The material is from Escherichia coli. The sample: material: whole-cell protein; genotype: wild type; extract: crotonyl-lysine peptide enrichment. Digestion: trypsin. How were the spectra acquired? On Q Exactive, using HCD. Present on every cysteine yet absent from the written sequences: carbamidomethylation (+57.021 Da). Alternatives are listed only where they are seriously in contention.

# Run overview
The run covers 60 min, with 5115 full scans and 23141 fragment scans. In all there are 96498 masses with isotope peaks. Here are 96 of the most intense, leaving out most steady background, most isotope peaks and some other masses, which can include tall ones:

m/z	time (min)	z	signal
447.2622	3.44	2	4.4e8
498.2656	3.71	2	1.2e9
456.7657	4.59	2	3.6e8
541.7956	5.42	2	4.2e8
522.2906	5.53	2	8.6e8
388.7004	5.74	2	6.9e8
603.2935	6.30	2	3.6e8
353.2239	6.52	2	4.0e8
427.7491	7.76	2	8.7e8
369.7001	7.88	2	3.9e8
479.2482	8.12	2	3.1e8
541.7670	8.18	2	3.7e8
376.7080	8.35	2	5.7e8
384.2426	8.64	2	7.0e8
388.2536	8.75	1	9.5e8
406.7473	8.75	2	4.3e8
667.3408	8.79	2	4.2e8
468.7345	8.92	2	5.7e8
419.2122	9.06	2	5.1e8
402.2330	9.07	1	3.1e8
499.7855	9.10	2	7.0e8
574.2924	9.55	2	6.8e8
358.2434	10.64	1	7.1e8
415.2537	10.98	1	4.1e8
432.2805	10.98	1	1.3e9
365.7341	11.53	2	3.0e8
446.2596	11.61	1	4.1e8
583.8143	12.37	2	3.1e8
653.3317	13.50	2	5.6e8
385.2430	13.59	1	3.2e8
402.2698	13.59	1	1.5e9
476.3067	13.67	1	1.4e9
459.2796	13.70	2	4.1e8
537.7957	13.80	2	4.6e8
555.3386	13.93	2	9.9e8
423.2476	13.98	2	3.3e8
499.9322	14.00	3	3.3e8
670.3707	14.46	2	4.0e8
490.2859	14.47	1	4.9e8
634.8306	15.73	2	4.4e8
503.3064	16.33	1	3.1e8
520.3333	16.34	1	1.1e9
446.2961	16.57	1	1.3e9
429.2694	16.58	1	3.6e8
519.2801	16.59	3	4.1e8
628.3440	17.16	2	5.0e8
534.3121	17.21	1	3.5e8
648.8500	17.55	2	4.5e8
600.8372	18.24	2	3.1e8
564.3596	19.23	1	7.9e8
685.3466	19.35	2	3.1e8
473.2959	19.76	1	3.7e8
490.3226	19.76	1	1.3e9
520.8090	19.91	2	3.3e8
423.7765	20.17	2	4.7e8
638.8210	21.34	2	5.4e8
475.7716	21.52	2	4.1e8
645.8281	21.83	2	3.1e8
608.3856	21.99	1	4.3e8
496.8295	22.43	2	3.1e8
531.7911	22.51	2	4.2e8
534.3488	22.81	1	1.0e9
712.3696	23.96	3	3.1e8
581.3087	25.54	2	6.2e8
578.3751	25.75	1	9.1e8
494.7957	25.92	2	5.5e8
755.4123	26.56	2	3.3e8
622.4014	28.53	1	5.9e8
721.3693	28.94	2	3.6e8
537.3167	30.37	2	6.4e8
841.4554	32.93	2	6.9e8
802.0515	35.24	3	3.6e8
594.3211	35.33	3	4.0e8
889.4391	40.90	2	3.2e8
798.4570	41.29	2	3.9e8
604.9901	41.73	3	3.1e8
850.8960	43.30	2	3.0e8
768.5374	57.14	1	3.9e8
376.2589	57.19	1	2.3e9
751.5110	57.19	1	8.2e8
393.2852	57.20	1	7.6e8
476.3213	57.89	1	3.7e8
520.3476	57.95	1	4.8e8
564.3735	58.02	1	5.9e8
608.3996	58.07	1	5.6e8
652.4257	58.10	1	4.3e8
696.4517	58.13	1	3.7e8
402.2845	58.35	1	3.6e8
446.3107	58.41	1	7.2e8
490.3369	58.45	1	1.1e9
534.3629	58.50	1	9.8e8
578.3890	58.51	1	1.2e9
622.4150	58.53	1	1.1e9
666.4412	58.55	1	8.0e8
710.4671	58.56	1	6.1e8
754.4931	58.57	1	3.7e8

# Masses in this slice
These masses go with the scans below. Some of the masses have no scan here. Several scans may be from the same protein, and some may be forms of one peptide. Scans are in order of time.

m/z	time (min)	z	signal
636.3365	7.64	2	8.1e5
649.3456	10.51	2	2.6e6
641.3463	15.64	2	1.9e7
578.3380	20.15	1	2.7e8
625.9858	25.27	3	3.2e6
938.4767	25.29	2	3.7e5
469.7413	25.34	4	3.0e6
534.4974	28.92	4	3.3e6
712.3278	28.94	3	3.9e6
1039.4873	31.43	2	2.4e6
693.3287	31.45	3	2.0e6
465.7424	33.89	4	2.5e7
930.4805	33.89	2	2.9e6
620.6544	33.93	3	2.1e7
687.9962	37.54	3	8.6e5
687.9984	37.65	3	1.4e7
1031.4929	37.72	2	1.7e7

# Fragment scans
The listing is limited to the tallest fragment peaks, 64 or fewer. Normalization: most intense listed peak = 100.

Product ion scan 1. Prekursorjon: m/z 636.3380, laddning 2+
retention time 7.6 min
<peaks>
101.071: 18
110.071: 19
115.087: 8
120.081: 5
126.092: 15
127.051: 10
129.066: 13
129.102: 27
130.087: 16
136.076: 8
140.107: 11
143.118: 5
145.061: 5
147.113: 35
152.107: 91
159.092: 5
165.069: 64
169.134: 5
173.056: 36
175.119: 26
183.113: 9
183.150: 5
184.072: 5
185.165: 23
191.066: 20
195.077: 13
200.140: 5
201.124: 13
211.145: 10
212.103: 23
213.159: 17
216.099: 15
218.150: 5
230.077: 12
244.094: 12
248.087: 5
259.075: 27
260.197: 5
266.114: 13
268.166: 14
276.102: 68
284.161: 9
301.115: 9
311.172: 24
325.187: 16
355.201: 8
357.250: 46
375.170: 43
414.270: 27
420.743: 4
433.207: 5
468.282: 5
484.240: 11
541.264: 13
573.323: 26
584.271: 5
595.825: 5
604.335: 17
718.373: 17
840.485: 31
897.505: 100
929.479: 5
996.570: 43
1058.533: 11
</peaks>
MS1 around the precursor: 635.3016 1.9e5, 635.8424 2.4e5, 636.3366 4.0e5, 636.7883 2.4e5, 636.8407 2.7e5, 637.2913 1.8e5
Annotation: 147.113 is y1 +K, 260.197 is y2 +I, 357.250 is y3 +P, 573.323 is y5 +SE, 840.485 is y7 +PK[Acetyl], 420.743 is y7++, 897.505 is y8 +G, 996.570 is y9 +V, 276.102 is b2 +M[Oxidation]Q, 375.170 is b3 +V, 129.102 is y1-H2O, 130.087 is y1-NH3, 468.282 is y4-H2O, 212.103 is b2-CH4SO, 259.075 is b2-NH3, 311.172 is b3-CH4SO, 604.335 is precursor-CH4SO++, 325.187 is int. GPK[Acetyl], 484.240 is int. PK[Acetyl]SE, 101.071 is imm Q, 126.092 is imm K(ac)-NH3, 143.118 is imm K(ac)
Suggested sequence: M[Oxidation]QVGPK[Acetyl]SEPIK
Confidence: 90%

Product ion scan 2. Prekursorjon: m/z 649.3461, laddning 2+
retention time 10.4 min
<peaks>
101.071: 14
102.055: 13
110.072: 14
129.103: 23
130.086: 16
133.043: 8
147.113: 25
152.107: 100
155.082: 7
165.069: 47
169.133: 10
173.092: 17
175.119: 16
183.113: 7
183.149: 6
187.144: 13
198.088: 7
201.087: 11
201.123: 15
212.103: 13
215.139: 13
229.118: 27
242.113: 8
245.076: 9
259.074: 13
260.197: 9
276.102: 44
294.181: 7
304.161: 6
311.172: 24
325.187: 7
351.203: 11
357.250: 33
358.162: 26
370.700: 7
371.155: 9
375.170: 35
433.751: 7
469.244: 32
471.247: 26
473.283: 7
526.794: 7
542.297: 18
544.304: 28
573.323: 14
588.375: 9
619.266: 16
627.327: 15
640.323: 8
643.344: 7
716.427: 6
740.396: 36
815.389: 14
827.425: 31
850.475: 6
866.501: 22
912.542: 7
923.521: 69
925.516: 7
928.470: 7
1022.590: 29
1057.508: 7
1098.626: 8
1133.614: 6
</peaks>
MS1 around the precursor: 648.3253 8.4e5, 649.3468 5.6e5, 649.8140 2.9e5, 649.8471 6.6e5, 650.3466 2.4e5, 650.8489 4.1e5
Relative to scan 1, this peptide measures about 26.02 Da heavier. Recurring here: scan 1's b2, b3, y1, y2, y3 and y5. Shifted by that mass, divided by the ion's charge: that scan's y7 to 866.501, y7++ to 433.751, y8 to 923.521, y9 to 1022.590.
Annotation: 147.113 is y1 +K, 260.197 is y2 +I, 357.250 is y3 +P, 573.323 is y5 +SE, 866.501 is y7 +PK[Crotonyl], 433.751 is y7++, 923.521 is y8 +G, 1022.590 is y9 +V, 276.102 is b2 +M[Oxidation]Q, 375.170 is b3 +V, 129.103 is y1-H2O, 130.086 is y1-NH3, 1133.614 is y10-NH3, 212.103 is b2-CH4SO, 259.074 is b2-NH3, 311.172 is b3-CH4SO, 351.203 is int. GPK[Crotonyl], 101.071 is imm Q, 102.055 is imm E
Suggested sequence: M[Oxidation]QVGPK[Crotonyl]SEPIK
Confidence: 99%

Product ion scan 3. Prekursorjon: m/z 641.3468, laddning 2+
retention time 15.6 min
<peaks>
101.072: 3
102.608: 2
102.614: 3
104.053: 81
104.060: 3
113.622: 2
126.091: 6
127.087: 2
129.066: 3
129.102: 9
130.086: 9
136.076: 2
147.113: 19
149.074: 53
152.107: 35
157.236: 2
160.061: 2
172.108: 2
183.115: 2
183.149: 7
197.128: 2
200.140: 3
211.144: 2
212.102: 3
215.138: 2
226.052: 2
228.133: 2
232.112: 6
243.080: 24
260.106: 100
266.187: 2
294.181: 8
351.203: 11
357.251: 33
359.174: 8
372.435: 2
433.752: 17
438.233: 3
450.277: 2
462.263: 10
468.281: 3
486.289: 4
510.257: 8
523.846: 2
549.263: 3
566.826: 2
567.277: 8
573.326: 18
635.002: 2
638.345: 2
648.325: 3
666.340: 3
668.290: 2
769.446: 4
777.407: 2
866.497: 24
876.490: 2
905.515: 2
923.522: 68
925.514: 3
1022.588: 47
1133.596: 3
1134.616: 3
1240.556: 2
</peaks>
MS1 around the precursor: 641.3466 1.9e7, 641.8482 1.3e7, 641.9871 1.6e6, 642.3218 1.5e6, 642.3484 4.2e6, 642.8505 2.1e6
Compared with scan 2, the neutral mass is about 16.00 Da lighter. Recurring here: scan 2's y1, y3, y5, y7, y7++, y8 and y9. Moved by the same mass: that scan's b2 to 260.106, b3 to 359.174.
Annotation: 147.113 is y1 +K, 357.251 is y3 +PI, 486.289 is y4 +E, 573.326 is y5 +S, 769.446 is y6 +K[Crotonyl], 866.497 is y7 +P, 433.752 is y7++, 923.522 is y8 +G, 462.263 is y8++, 1022.588 is y9 +V, 260.106 is b2 +MQ, 359.174 is b3 +V, 129.102 is y1-H2O, 130.086 is y1-NH3, 468.281 is y4-H2O, 905.515 is y8-H2O, 566.826 is y10-H2O++, 243.080 is b2-NH3, 232.112 is a2, 183.149 is int. PI-CO, 200.140 is int. QV-CO, 211.144 is int. PI, 228.133 is int. QV, 266.187 is int. PK[Crotonyl]-CO, 294.181 is int. PK[Crotonyl], 351.203 is int. GPK[Crotonyl], 438.233 is int. GPK[Crotonyl]S, 510.257 is int. PK[Crotonyl]SE, 101.072 is imm Q, 104.053 is imm M
Suggested sequence: MQVGPK[Crotonyl]SEPIK
Confidence: 99%

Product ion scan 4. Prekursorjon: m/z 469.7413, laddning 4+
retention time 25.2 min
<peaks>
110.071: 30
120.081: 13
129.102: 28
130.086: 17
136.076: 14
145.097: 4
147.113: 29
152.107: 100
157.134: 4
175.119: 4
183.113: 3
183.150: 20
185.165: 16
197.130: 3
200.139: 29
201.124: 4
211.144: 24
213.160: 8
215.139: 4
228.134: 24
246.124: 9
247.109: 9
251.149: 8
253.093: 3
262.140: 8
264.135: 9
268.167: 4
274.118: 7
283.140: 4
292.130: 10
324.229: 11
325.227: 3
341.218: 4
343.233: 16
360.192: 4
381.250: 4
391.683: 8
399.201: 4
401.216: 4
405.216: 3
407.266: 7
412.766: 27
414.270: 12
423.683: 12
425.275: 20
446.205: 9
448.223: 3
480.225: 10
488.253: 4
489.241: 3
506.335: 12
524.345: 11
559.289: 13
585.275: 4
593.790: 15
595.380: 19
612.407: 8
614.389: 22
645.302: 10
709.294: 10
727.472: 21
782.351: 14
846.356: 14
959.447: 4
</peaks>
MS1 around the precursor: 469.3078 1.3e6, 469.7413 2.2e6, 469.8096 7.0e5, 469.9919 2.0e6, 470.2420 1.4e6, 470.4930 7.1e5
Annotation: 147.113 is y1 +K, 262.140 is y2 +D, 399.201 is y3 +H, 709.294 is y5 +YM[Oxidation], 846.356 is y6 +H, 423.683 is y6++, 959.447 is y7 +I, 480.225 is y7++, 593.790 is y9++ +NI, 292.130 is b2 +QY, 405.216 is b3 +I, 129.102 is y1-H2O, 130.086 is y1-NH3, 645.302 is y5-CH4SO, 391.683 is y6-CH4SO++, 448.223 is y7-CH4SO++, 585.275 is y9-NH3++, 274.118 is b2-H2O, 488.253 is b4-H2O, 489.241 is b4-NH3, 559.289 is b5-H2O, 264.135 is a2, 341.218 is int. LNI, 110.071 is imm H, 136.076 is imm Y
Suggested sequence: QYITALNIIHYM[Oxidation]HDK
Confidence: 99%

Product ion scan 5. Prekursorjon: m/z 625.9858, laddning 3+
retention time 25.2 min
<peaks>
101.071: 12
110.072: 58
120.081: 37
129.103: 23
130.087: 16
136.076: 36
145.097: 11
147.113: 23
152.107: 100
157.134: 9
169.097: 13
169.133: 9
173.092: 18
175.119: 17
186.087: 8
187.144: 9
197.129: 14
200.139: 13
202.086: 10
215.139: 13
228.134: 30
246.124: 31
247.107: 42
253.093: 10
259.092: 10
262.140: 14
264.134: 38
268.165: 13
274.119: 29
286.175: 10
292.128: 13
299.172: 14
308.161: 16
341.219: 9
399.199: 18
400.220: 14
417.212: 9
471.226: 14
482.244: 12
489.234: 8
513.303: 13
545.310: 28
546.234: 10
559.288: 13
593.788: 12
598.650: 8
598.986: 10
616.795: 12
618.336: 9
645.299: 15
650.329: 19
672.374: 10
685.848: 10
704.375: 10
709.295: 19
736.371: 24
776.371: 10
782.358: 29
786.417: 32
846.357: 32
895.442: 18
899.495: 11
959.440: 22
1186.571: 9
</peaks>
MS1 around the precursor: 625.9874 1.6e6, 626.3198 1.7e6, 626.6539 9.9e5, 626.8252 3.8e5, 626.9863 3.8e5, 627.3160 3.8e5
The same neutral mass as scan 4, in a different charge state and at about the same time. Shared peaks include scan 4's b2, y1, y2, y3, y5, y6, y7 and y9++.
Annotation: 147.113 is y1 +K, 262.140 is y2 +D, 399.199 is y3 +H, 546.234 is y4 +M[Oxidation], 709.295 is y5 +Y, 846.357 is y6 +H, 959.440 is y7 +I, 1186.571 is y9 +NI, 593.788 is y9++, 650.329 is y10++ +L, 685.848 is y11++ +A, 736.371 is y12++ +T, 292.128 is b2 +QY, 129.103 is y1-H2O, 130.087 is y1-NH3, 645.299 is y5-CH4SO, 782.358 is y6-CH4SO, 895.442 is y7-CH4SO, 704.375 is y12-CH4SO++, 274.119 is b2-H2O, 489.234 is b4-NH3, 559.288 is b5-H2O, 672.374 is b6-H2O, 786.417 is b7-H2O, 899.495 is b8-H2O, 101.071 is a1, 264.134 is a2, 145.097 is int. TA-CO, 173.092 is int. TA, 187.144 is int. IT-CO, 197.129 is int. IT-H2O, 200.139 is int. LN-CO, 215.139 is int. IT, 228.134 is int. LN, 253.093 is int. HD, 268.165 is int. ITA-H2O, 286.175 is int. ITA, 299.172 is int. ALN, 341.219 is int. LNI, 400.220 is int. TALN, 110.072 is imm H, 136.076 is imm Y
Suggested sequence: QYITALNIIHYM[Oxidation]HDK
Confidence: 99%

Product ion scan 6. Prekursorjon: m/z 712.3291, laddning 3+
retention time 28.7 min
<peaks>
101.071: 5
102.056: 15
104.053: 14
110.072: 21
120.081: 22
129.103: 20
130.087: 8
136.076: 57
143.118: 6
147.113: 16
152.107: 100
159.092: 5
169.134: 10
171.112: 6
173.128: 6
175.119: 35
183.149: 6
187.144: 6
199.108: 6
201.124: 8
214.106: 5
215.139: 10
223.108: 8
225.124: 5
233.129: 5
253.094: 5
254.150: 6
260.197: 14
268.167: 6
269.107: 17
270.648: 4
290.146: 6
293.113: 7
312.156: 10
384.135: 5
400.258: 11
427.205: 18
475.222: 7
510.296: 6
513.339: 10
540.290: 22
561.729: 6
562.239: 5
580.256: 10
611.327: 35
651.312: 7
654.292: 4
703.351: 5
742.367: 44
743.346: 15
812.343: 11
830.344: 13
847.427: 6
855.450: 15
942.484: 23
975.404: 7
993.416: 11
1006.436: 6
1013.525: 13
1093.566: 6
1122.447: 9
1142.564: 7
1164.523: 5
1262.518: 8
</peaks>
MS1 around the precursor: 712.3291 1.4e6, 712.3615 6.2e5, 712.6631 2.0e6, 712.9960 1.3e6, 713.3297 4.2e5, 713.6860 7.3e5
Annotation: 175.119 is y1 +R, 290.146 is y2 +D, 427.205 is y3 +H, 214.106 is y3++, 540.290 is y4 +L, 270.648 is y4++, 611.327 is y5 +A, 742.367 is y6 +M, 855.450 is y7 +L, 942.484 is y8 +S, 1013.525 is y9 +A, 1142.564 is y10 +E, 269.107 is b2 +MH, 384.135 is b3 +D, 580.256 is b4 +K[Crotonyl], 830.344 is b6 +YS, 993.416 is b7 +Y, 1122.447 is b8 +E, 561.729 is b8++, 562.239 is b4-H2O, 812.343 is b6-H2O, 975.404 is b7-H2O, 1262.518 is b10-H2O, 173.128 is int. SL-CO, 201.124 is int. SL, 253.094 is int. HD, 293.113 is int. YE, 312.156 is int. DK[Crotonyl], 475.222 is int. DK[Crotonyl]Y, 102.056 is imm E, 104.053 is imm M, 110.072 is imm H, 136.076 is imm Y
Suggested sequence: MHDK[Crotonyl]YSYEASLMALHDR
Confidence: 90%

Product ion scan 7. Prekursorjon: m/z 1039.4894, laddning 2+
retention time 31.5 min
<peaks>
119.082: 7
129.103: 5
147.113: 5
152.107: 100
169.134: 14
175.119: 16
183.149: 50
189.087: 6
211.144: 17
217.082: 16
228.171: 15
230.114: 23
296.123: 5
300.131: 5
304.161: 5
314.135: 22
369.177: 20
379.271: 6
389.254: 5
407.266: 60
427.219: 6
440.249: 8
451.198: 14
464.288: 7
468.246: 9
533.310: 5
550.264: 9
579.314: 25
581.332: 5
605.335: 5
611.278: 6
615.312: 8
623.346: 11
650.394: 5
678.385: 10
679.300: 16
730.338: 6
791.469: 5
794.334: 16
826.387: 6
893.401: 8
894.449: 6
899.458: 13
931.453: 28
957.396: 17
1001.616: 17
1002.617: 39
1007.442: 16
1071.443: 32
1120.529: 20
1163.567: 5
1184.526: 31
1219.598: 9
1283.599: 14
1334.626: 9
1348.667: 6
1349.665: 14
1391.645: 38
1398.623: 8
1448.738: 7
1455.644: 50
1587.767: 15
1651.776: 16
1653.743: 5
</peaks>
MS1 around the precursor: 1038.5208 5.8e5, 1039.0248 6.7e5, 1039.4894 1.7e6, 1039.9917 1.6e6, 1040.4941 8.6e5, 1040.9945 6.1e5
Annotation: 175.119 is y1 +R, 304.161 is y2 +E, 451.198 is y3 +M[Oxidation], 550.264 is y4 +V, 679.300 is y5 +E, 794.334 is y6 +D, 957.396 is y7 +Y, 1071.443 is y8 +N, 1184.526 is y9 +L, 1283.599 is y10 +V, 1398.623 is y11 +D, 1455.644 is y12 +G, 1651.776 is y13 +K[Crotonyl], 826.387 is y13++, 931.453 is y15++ +PI, 217.082 is b2 +SE, 314.135 is b3 +P, 427.219 is b4 +I, 623.346 is b5 +K[Crotonyl], 894.449 is b8 +GDV, 615.312 is y5-CH4SO, 730.338 is y6-CH4SO, 893.401 is y7-CH4SO, 1007.442 is y8-CH4SO, 1120.529 is y9-CH4SO, 1219.598 is y10-CH4SO, 1334.626 is y11-CH4SO, 1391.645 is y12-CH4SO, 1587.767 is y13-CH4SO, 899.458 is y15-CH4SO++, 296.123 is b3-H2O, 605.335 is b5-H2O, 189.087 is a2, 369.177 is int. K[Crotonyl]GD, 407.266 is int. PIK[Crotonyl], 464.288 is int. PIK[Crotonyl]G, 468.246 is int. K[Crotonyl]GDV, 579.314 is int. PIK[Crotonyl]GD, 678.385 is int. PIK[Crotonyl]GDV
Suggested sequence: SEPIK[Crotonyl]GDVLNYDEVM[Oxidation]ER
Confidence: 99%

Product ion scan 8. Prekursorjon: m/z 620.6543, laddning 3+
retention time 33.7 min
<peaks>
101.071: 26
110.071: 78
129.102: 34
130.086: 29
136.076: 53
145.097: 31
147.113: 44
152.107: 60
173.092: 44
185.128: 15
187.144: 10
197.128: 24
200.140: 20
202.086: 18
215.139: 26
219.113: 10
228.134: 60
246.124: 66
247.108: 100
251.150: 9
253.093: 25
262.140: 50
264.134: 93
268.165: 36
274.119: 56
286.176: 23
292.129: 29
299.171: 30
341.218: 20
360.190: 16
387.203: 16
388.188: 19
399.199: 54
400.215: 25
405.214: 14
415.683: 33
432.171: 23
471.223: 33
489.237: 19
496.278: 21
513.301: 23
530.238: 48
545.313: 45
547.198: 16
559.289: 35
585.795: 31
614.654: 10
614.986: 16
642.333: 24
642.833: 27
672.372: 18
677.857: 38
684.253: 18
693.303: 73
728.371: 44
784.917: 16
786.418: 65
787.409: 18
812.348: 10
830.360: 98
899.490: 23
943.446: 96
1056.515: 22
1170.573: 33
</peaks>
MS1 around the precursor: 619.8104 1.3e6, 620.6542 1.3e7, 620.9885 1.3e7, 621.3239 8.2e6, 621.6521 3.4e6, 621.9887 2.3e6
Compared with scan 5, this peptide measures about 15.99 Da lighter. The peaks in common include that scan's b2, y1, y2 and y3. Moved by the same mass: scan 5's y4 to 530.238, y5 to 693.303, y6 to 830.360, y7 to 943.446, y9 to 1170.573.
Annotation: 147.113 is y1 +K, 262.140 is y2 +D, 399.199 is y3 +H, 530.238 is y4 +M, 693.303 is y5 +Y, 830.360 is y6 +H, 415.683 is y6++, 943.446 is y7 +I, 1170.573 is y9 +NI, 585.795 is y9++, 642.333 is y10++ +L, 677.857 is y11++ +A, 728.371 is y12++ +T, 784.917 is y13++ +I, 292.129 is b2 +QY, 405.214 is b3 +I, 129.102 is y1-H2O, 130.086 is y1-NH3, 812.348 is y6-H2O, 274.119 is b2-H2O, 387.203 is b3-H2O, 388.188 is b3-NH3, 489.237 is b4-NH3, 559.289 is b5-H2O, 672.372 is b6-H2O, 786.418 is b7-H2O, 101.071 is a1, 264.134 is a2, 614.654 is precursor-H2O+++, 145.097 is int. TA-CO, 173.092 is int. TA, 185.128 is int. AL, 187.144 is int. IT-CO, 197.128 is int. IT-H2O, 200.140 is int. LN-CO, 215.139 is int. IT, 228.134 is int. LN, 251.150 is int. IH, 253.093 is int. HD, 268.165 is int. ITA-H2O, 286.176 is int. ITA, 299.171 is int. ALN, 341.218 is int. LNI, 432.171 is int. HYM, 547.198 is int. YMHD, 110.071 is imm H, 136.076 is imm Y, 614.986 is precursor-H2O+++ iso1, 642.833 is y10++ iso1
Suggested sequence: QYITALNIIHYMHDK
Confidence: 99%

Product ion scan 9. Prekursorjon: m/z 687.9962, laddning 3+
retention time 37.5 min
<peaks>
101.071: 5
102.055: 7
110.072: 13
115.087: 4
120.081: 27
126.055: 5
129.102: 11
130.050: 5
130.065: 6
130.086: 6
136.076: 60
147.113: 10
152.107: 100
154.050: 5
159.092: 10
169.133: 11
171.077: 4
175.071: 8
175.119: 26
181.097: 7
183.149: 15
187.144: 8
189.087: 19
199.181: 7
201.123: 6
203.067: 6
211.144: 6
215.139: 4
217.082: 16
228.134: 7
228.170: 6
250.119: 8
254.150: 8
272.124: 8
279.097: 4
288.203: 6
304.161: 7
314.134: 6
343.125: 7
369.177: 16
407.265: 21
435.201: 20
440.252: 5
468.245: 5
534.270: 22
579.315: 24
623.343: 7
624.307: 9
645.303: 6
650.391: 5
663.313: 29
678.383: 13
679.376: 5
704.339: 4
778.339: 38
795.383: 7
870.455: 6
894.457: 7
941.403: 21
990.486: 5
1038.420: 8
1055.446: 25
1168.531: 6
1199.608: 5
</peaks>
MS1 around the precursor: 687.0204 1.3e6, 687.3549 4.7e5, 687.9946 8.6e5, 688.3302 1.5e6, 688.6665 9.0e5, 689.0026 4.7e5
Relative to scan 7, this peptide measures about 16.00 Da lighter. Recurring here: scan 7's b2, b3, b5, b8, y1 and y2. Shifted by that mass: that scan's y3 to 435.201, y4 to 534.270, y5 to 663.313, y6 to 778.339, y7 to 941.403.
Annotation: 175.119 is y1 +R, 304.161 is y2 +E, 435.201 is y3 +M, 534.270 is y4 +V, 663.313 is y5 +E, 778.339 is y6 +D, 941.403 is y7 +Y, 1055.446 is y8 +N, 1168.531 is y9 +L, 217.082 is b2 +SE, 314.134 is b3 +P, 623.343 is b5 +IK[Crotonyl], 795.383 is b7 +GD, 894.457 is b8 +V, 645.303 is y5-H2O, 1038.420 is y8-NH3, 189.087 is a2, 183.149 is int. PI-CO, 211.144 is int. PI, 228.134 is int. LN, 254.150 is int. K[Crotonyl]G, 272.124 is int. GDV, 279.097 is int. YD, 369.177 is int. K[Crotonyl]GD, 407.265 is int. PIK[Crotonyl], 468.245 is int. K[Crotonyl]GDV, 579.315 is int. PIK[Crotonyl]GD, 678.383 is int. PIK[Crotonyl]GDV, 102.055 is imm E, 136.076 is imm Y
Suggested sequence: SEPIK[Crotonyl]GDVLNYDEVMER
Confidence: 99%

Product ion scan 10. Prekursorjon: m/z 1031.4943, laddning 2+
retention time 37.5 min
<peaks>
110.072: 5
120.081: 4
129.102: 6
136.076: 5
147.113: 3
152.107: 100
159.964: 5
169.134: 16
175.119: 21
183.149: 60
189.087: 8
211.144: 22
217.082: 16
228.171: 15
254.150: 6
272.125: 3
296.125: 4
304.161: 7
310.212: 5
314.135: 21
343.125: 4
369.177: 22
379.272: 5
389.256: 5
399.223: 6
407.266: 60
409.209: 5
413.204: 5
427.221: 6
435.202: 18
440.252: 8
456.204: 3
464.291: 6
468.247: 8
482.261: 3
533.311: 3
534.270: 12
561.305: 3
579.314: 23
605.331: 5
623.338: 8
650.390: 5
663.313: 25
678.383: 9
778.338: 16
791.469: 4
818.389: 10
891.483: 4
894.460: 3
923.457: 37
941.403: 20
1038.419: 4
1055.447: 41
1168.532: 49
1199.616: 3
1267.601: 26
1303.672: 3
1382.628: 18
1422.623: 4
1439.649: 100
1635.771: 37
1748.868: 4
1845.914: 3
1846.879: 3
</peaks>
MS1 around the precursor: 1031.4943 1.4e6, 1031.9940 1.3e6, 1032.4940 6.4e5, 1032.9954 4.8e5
The same neutral mass as scan 9, in a different charge state and at about the same time. Recurring here: that scan's y2, y3, y4, y5, y6, y7, y8 and y9.
Annotation: 175.119 is y1 +R, 304.161 is y2 +E, 435.202 is y3 +M, 534.270 is y4 +V, 663.313 is y5 +E, 778.338 is y6 +D, 941.403 is y7 +Y, 1055.447 is y8 +N, 1168.532 is y9 +L, 1267.601 is y10 +V, 1382.628 is y11 +D, 1439.649 is y12 +G, 1635.771 is y13 +K[Crotonyl], 818.389 is y13++, 1748.868 is y14 +I, 1845.914 is y15 +P, 923.457 is y15++, 217.082 is b2 +SE, 314.135 is b3 +P, 427.221 is b4 +I, 623.338 is b5 +K[Crotonyl], 894.460 is b8 +GDV, 1038.419 is y8-NH3, 1422.623 is y12-NH3, 296.125 is b3-H2O, 409.209 is b4-H2O, 605.331 is b5-H2O, 189.087 is a2, 399.223 is a4, 183.149 is int. PI-CO, 211.144 is int. PI, 254.150 is int. K[Crotonyl]G, 272.125 is int. GDV, 310.212 is int. IK[Crotonyl], 369.177 is int. K[Crotonyl]GD, 407.266 is int. PIK[Crotonyl], 468.247 is int. K[Crotonyl]GDV, 482.261 is int. IK[Crotonyl]GD, 579.314 is int. PIK[Crotonyl]GD, 678.383 is int. PIK[Crotonyl]GDV, 136.076 is imm Y
Suggested sequence: SEPIK[Crotonyl]GDVLNYDEVMER
Confidence: 99%

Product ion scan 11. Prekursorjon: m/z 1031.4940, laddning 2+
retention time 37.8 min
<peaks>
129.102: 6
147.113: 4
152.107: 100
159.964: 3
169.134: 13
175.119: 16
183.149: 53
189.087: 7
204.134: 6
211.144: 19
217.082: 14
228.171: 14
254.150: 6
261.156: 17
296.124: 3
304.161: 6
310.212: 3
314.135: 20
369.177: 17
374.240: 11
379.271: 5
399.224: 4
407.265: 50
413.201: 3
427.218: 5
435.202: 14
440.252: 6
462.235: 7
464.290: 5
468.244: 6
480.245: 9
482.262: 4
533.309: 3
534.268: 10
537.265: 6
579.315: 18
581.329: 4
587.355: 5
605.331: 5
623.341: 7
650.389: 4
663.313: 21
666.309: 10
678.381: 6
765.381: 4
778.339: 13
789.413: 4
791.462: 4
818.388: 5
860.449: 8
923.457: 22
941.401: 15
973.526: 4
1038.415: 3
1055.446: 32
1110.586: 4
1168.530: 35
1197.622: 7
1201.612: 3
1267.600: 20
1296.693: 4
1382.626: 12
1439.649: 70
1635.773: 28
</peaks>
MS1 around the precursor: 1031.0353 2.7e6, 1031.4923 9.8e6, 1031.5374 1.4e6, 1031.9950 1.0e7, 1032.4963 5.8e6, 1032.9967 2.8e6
Same precursor as scan 10 and at about the same time. The peaks in common include that scan's y8, y9, y10, y11, y12, y13, y13++ and y15++.
Annotation: 175.119 is y1 +R, 304.161 is y2 +E, 435.202 is y3 +M, 534.268 is y4 +V, 663.313 is y5 +E, 778.339 is y6 +D, 941.401 is y7 +Y, 1055.446 is y8 +N, 1168.530 is y9 +L, 1267.600 is y10 +V, 1382.626 is y11 +D, 1439.649 is y12 +G, 1635.773 is y13 +K[Crotonyl], 818.388 is y13++, 923.457 is y15++ +PI, 217.082 is b2 +SE, 314.135 is b3 +P, 427.218 is b4 +I, 623.341 is b5 +K[Crotonyl], 1038.415 is y8-NH3, 296.124 is b3-H2O, 605.331 is b5-H2O, 189.087 is a2, 399.224 is a4, 183.149 is int. PI-CO, 211.144 is int. PI, 254.150 is int. K[Crotonyl]G, 310.212 is int. IK[Crotonyl], 369.177 is int. K[Crotonyl]GD, 407.265 is int. PIK[Crotonyl], 464.290 is int. PIK[Crotonyl]G, 468.244 is int. K[Crotonyl]GDV, 482.262 is int. IK[Crotonyl]GD, 579.315 is int. PIK[Crotonyl]GD, 678.381 is int. PIK[Crotonyl]GDV
Suggested sequence: SEPIK[Crotonyl]GDVLNYDEVMER
Confidence: 99%

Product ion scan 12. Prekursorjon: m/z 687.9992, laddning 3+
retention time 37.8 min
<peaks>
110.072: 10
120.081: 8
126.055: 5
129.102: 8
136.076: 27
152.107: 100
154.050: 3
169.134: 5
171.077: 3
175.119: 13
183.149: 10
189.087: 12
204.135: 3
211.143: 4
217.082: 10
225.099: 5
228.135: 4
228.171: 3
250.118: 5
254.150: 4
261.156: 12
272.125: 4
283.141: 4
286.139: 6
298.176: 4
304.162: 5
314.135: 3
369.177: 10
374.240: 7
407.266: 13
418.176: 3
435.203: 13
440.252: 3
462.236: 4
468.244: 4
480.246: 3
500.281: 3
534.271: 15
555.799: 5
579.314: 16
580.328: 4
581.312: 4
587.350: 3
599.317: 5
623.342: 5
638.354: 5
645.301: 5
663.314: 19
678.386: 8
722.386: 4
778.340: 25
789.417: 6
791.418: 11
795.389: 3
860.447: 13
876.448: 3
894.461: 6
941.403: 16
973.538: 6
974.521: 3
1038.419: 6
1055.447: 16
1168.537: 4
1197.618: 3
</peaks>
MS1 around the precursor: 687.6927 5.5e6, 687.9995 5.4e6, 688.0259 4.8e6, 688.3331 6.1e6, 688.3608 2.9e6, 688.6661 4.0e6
The same neutral mass as scan 10, in a different charge state and at about the same time. Shared peaks include scan 10's y2, y3, y4, y5, y6, y7, y8 and y9.
Annotation: 175.119 is y1 +R, 304.162 is y2 +E, 435.203 is y3 +M, 534.271 is y4 +V, 663.314 is y5 +E, 778.340 is y6 +D, 941.403 is y7 +Y, 1055.447 is y8 +N, 1168.537 is y9 +L, 217.082 is b2 +SE, 314.135 is b3 +P, 623.342 is b5 +IK[Crotonyl], 795.389 is b7 +GD, 894.461 is b8 +V, 418.176 is y3-NH3, 645.301 is y5-H2O, 1038.419 is y8-NH3, 876.448 is b8-H2O, 189.087 is a2, 286.139 is a3, 272.125 is int. GDV, 369.177 is int. K[Crotonyl]GD, 407.266 is int. PIK[Crotonyl], 468.244 is int. K[Crotonyl]GDV, 579.314 is int. PIK[Crotonyl]GD, 678.386 is int. PIK[Crotonyl]GDV, 136.076 is imm Y
Suggested sequence: SEPIK[Crotonyl]GDVLNYDEVMER
Confidence: 99%

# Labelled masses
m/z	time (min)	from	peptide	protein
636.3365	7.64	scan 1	M[Oxidation]QVGPK[Acetyl]SEPIK	pflB
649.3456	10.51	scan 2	M[Oxidation]QVGPK[Crotonyl]SEPIK	pflB
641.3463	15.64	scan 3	MQVGPK[Crotonyl]SEPIK	pflB
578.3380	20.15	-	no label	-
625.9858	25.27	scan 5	QYITALNIIHYM[Oxidation]HDK	pflB
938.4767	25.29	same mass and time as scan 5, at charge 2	QYITALNIIHYM[Oxidation]HDK	pflB
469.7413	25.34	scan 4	QYITALNIIHYM[Oxidation]HDK	pflB
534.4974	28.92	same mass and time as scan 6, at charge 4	MHDK[Crotonyl]YSYEASLMALHDR	pflB (or a close relative)
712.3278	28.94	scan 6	MHDK[Crotonyl]YSYEASLMALHDR	pflB (or a close relative)
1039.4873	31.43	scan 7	SEPIK[Crotonyl]GDVLNYDEVM[Oxidation]ER	pflB
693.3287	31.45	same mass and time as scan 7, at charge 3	SEPIK[Crotonyl]GDVLNYDEVM[Oxidation]ER	pflB
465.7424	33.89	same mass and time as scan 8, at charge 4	QYITALNIIHYMHDK	pflB
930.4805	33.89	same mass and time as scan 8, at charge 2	QYITALNIIHYMHDK	pflB
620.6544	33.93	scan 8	QYITALNIIHYMHDK	pflB
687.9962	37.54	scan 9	SEPIK[Crotonyl]GDVLNYDEVMER	pflB
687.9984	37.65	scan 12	SEPIK[Crotonyl]GDVLNYDEVMER	pflB
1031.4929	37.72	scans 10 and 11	SEPIK[Crotonyl]GDVLNYDEVMER	pflB

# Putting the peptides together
- Scans 1, 2, 3, 4, 5, 6, 7, 8, 9, 10, 11 and 12: 4 peptides of Formate acetyltransferase 1 (pflB, P09373). These scans cover residues 457-479 and 490-517 of its 760 residues. 1 of the peptides could also come from a close relative.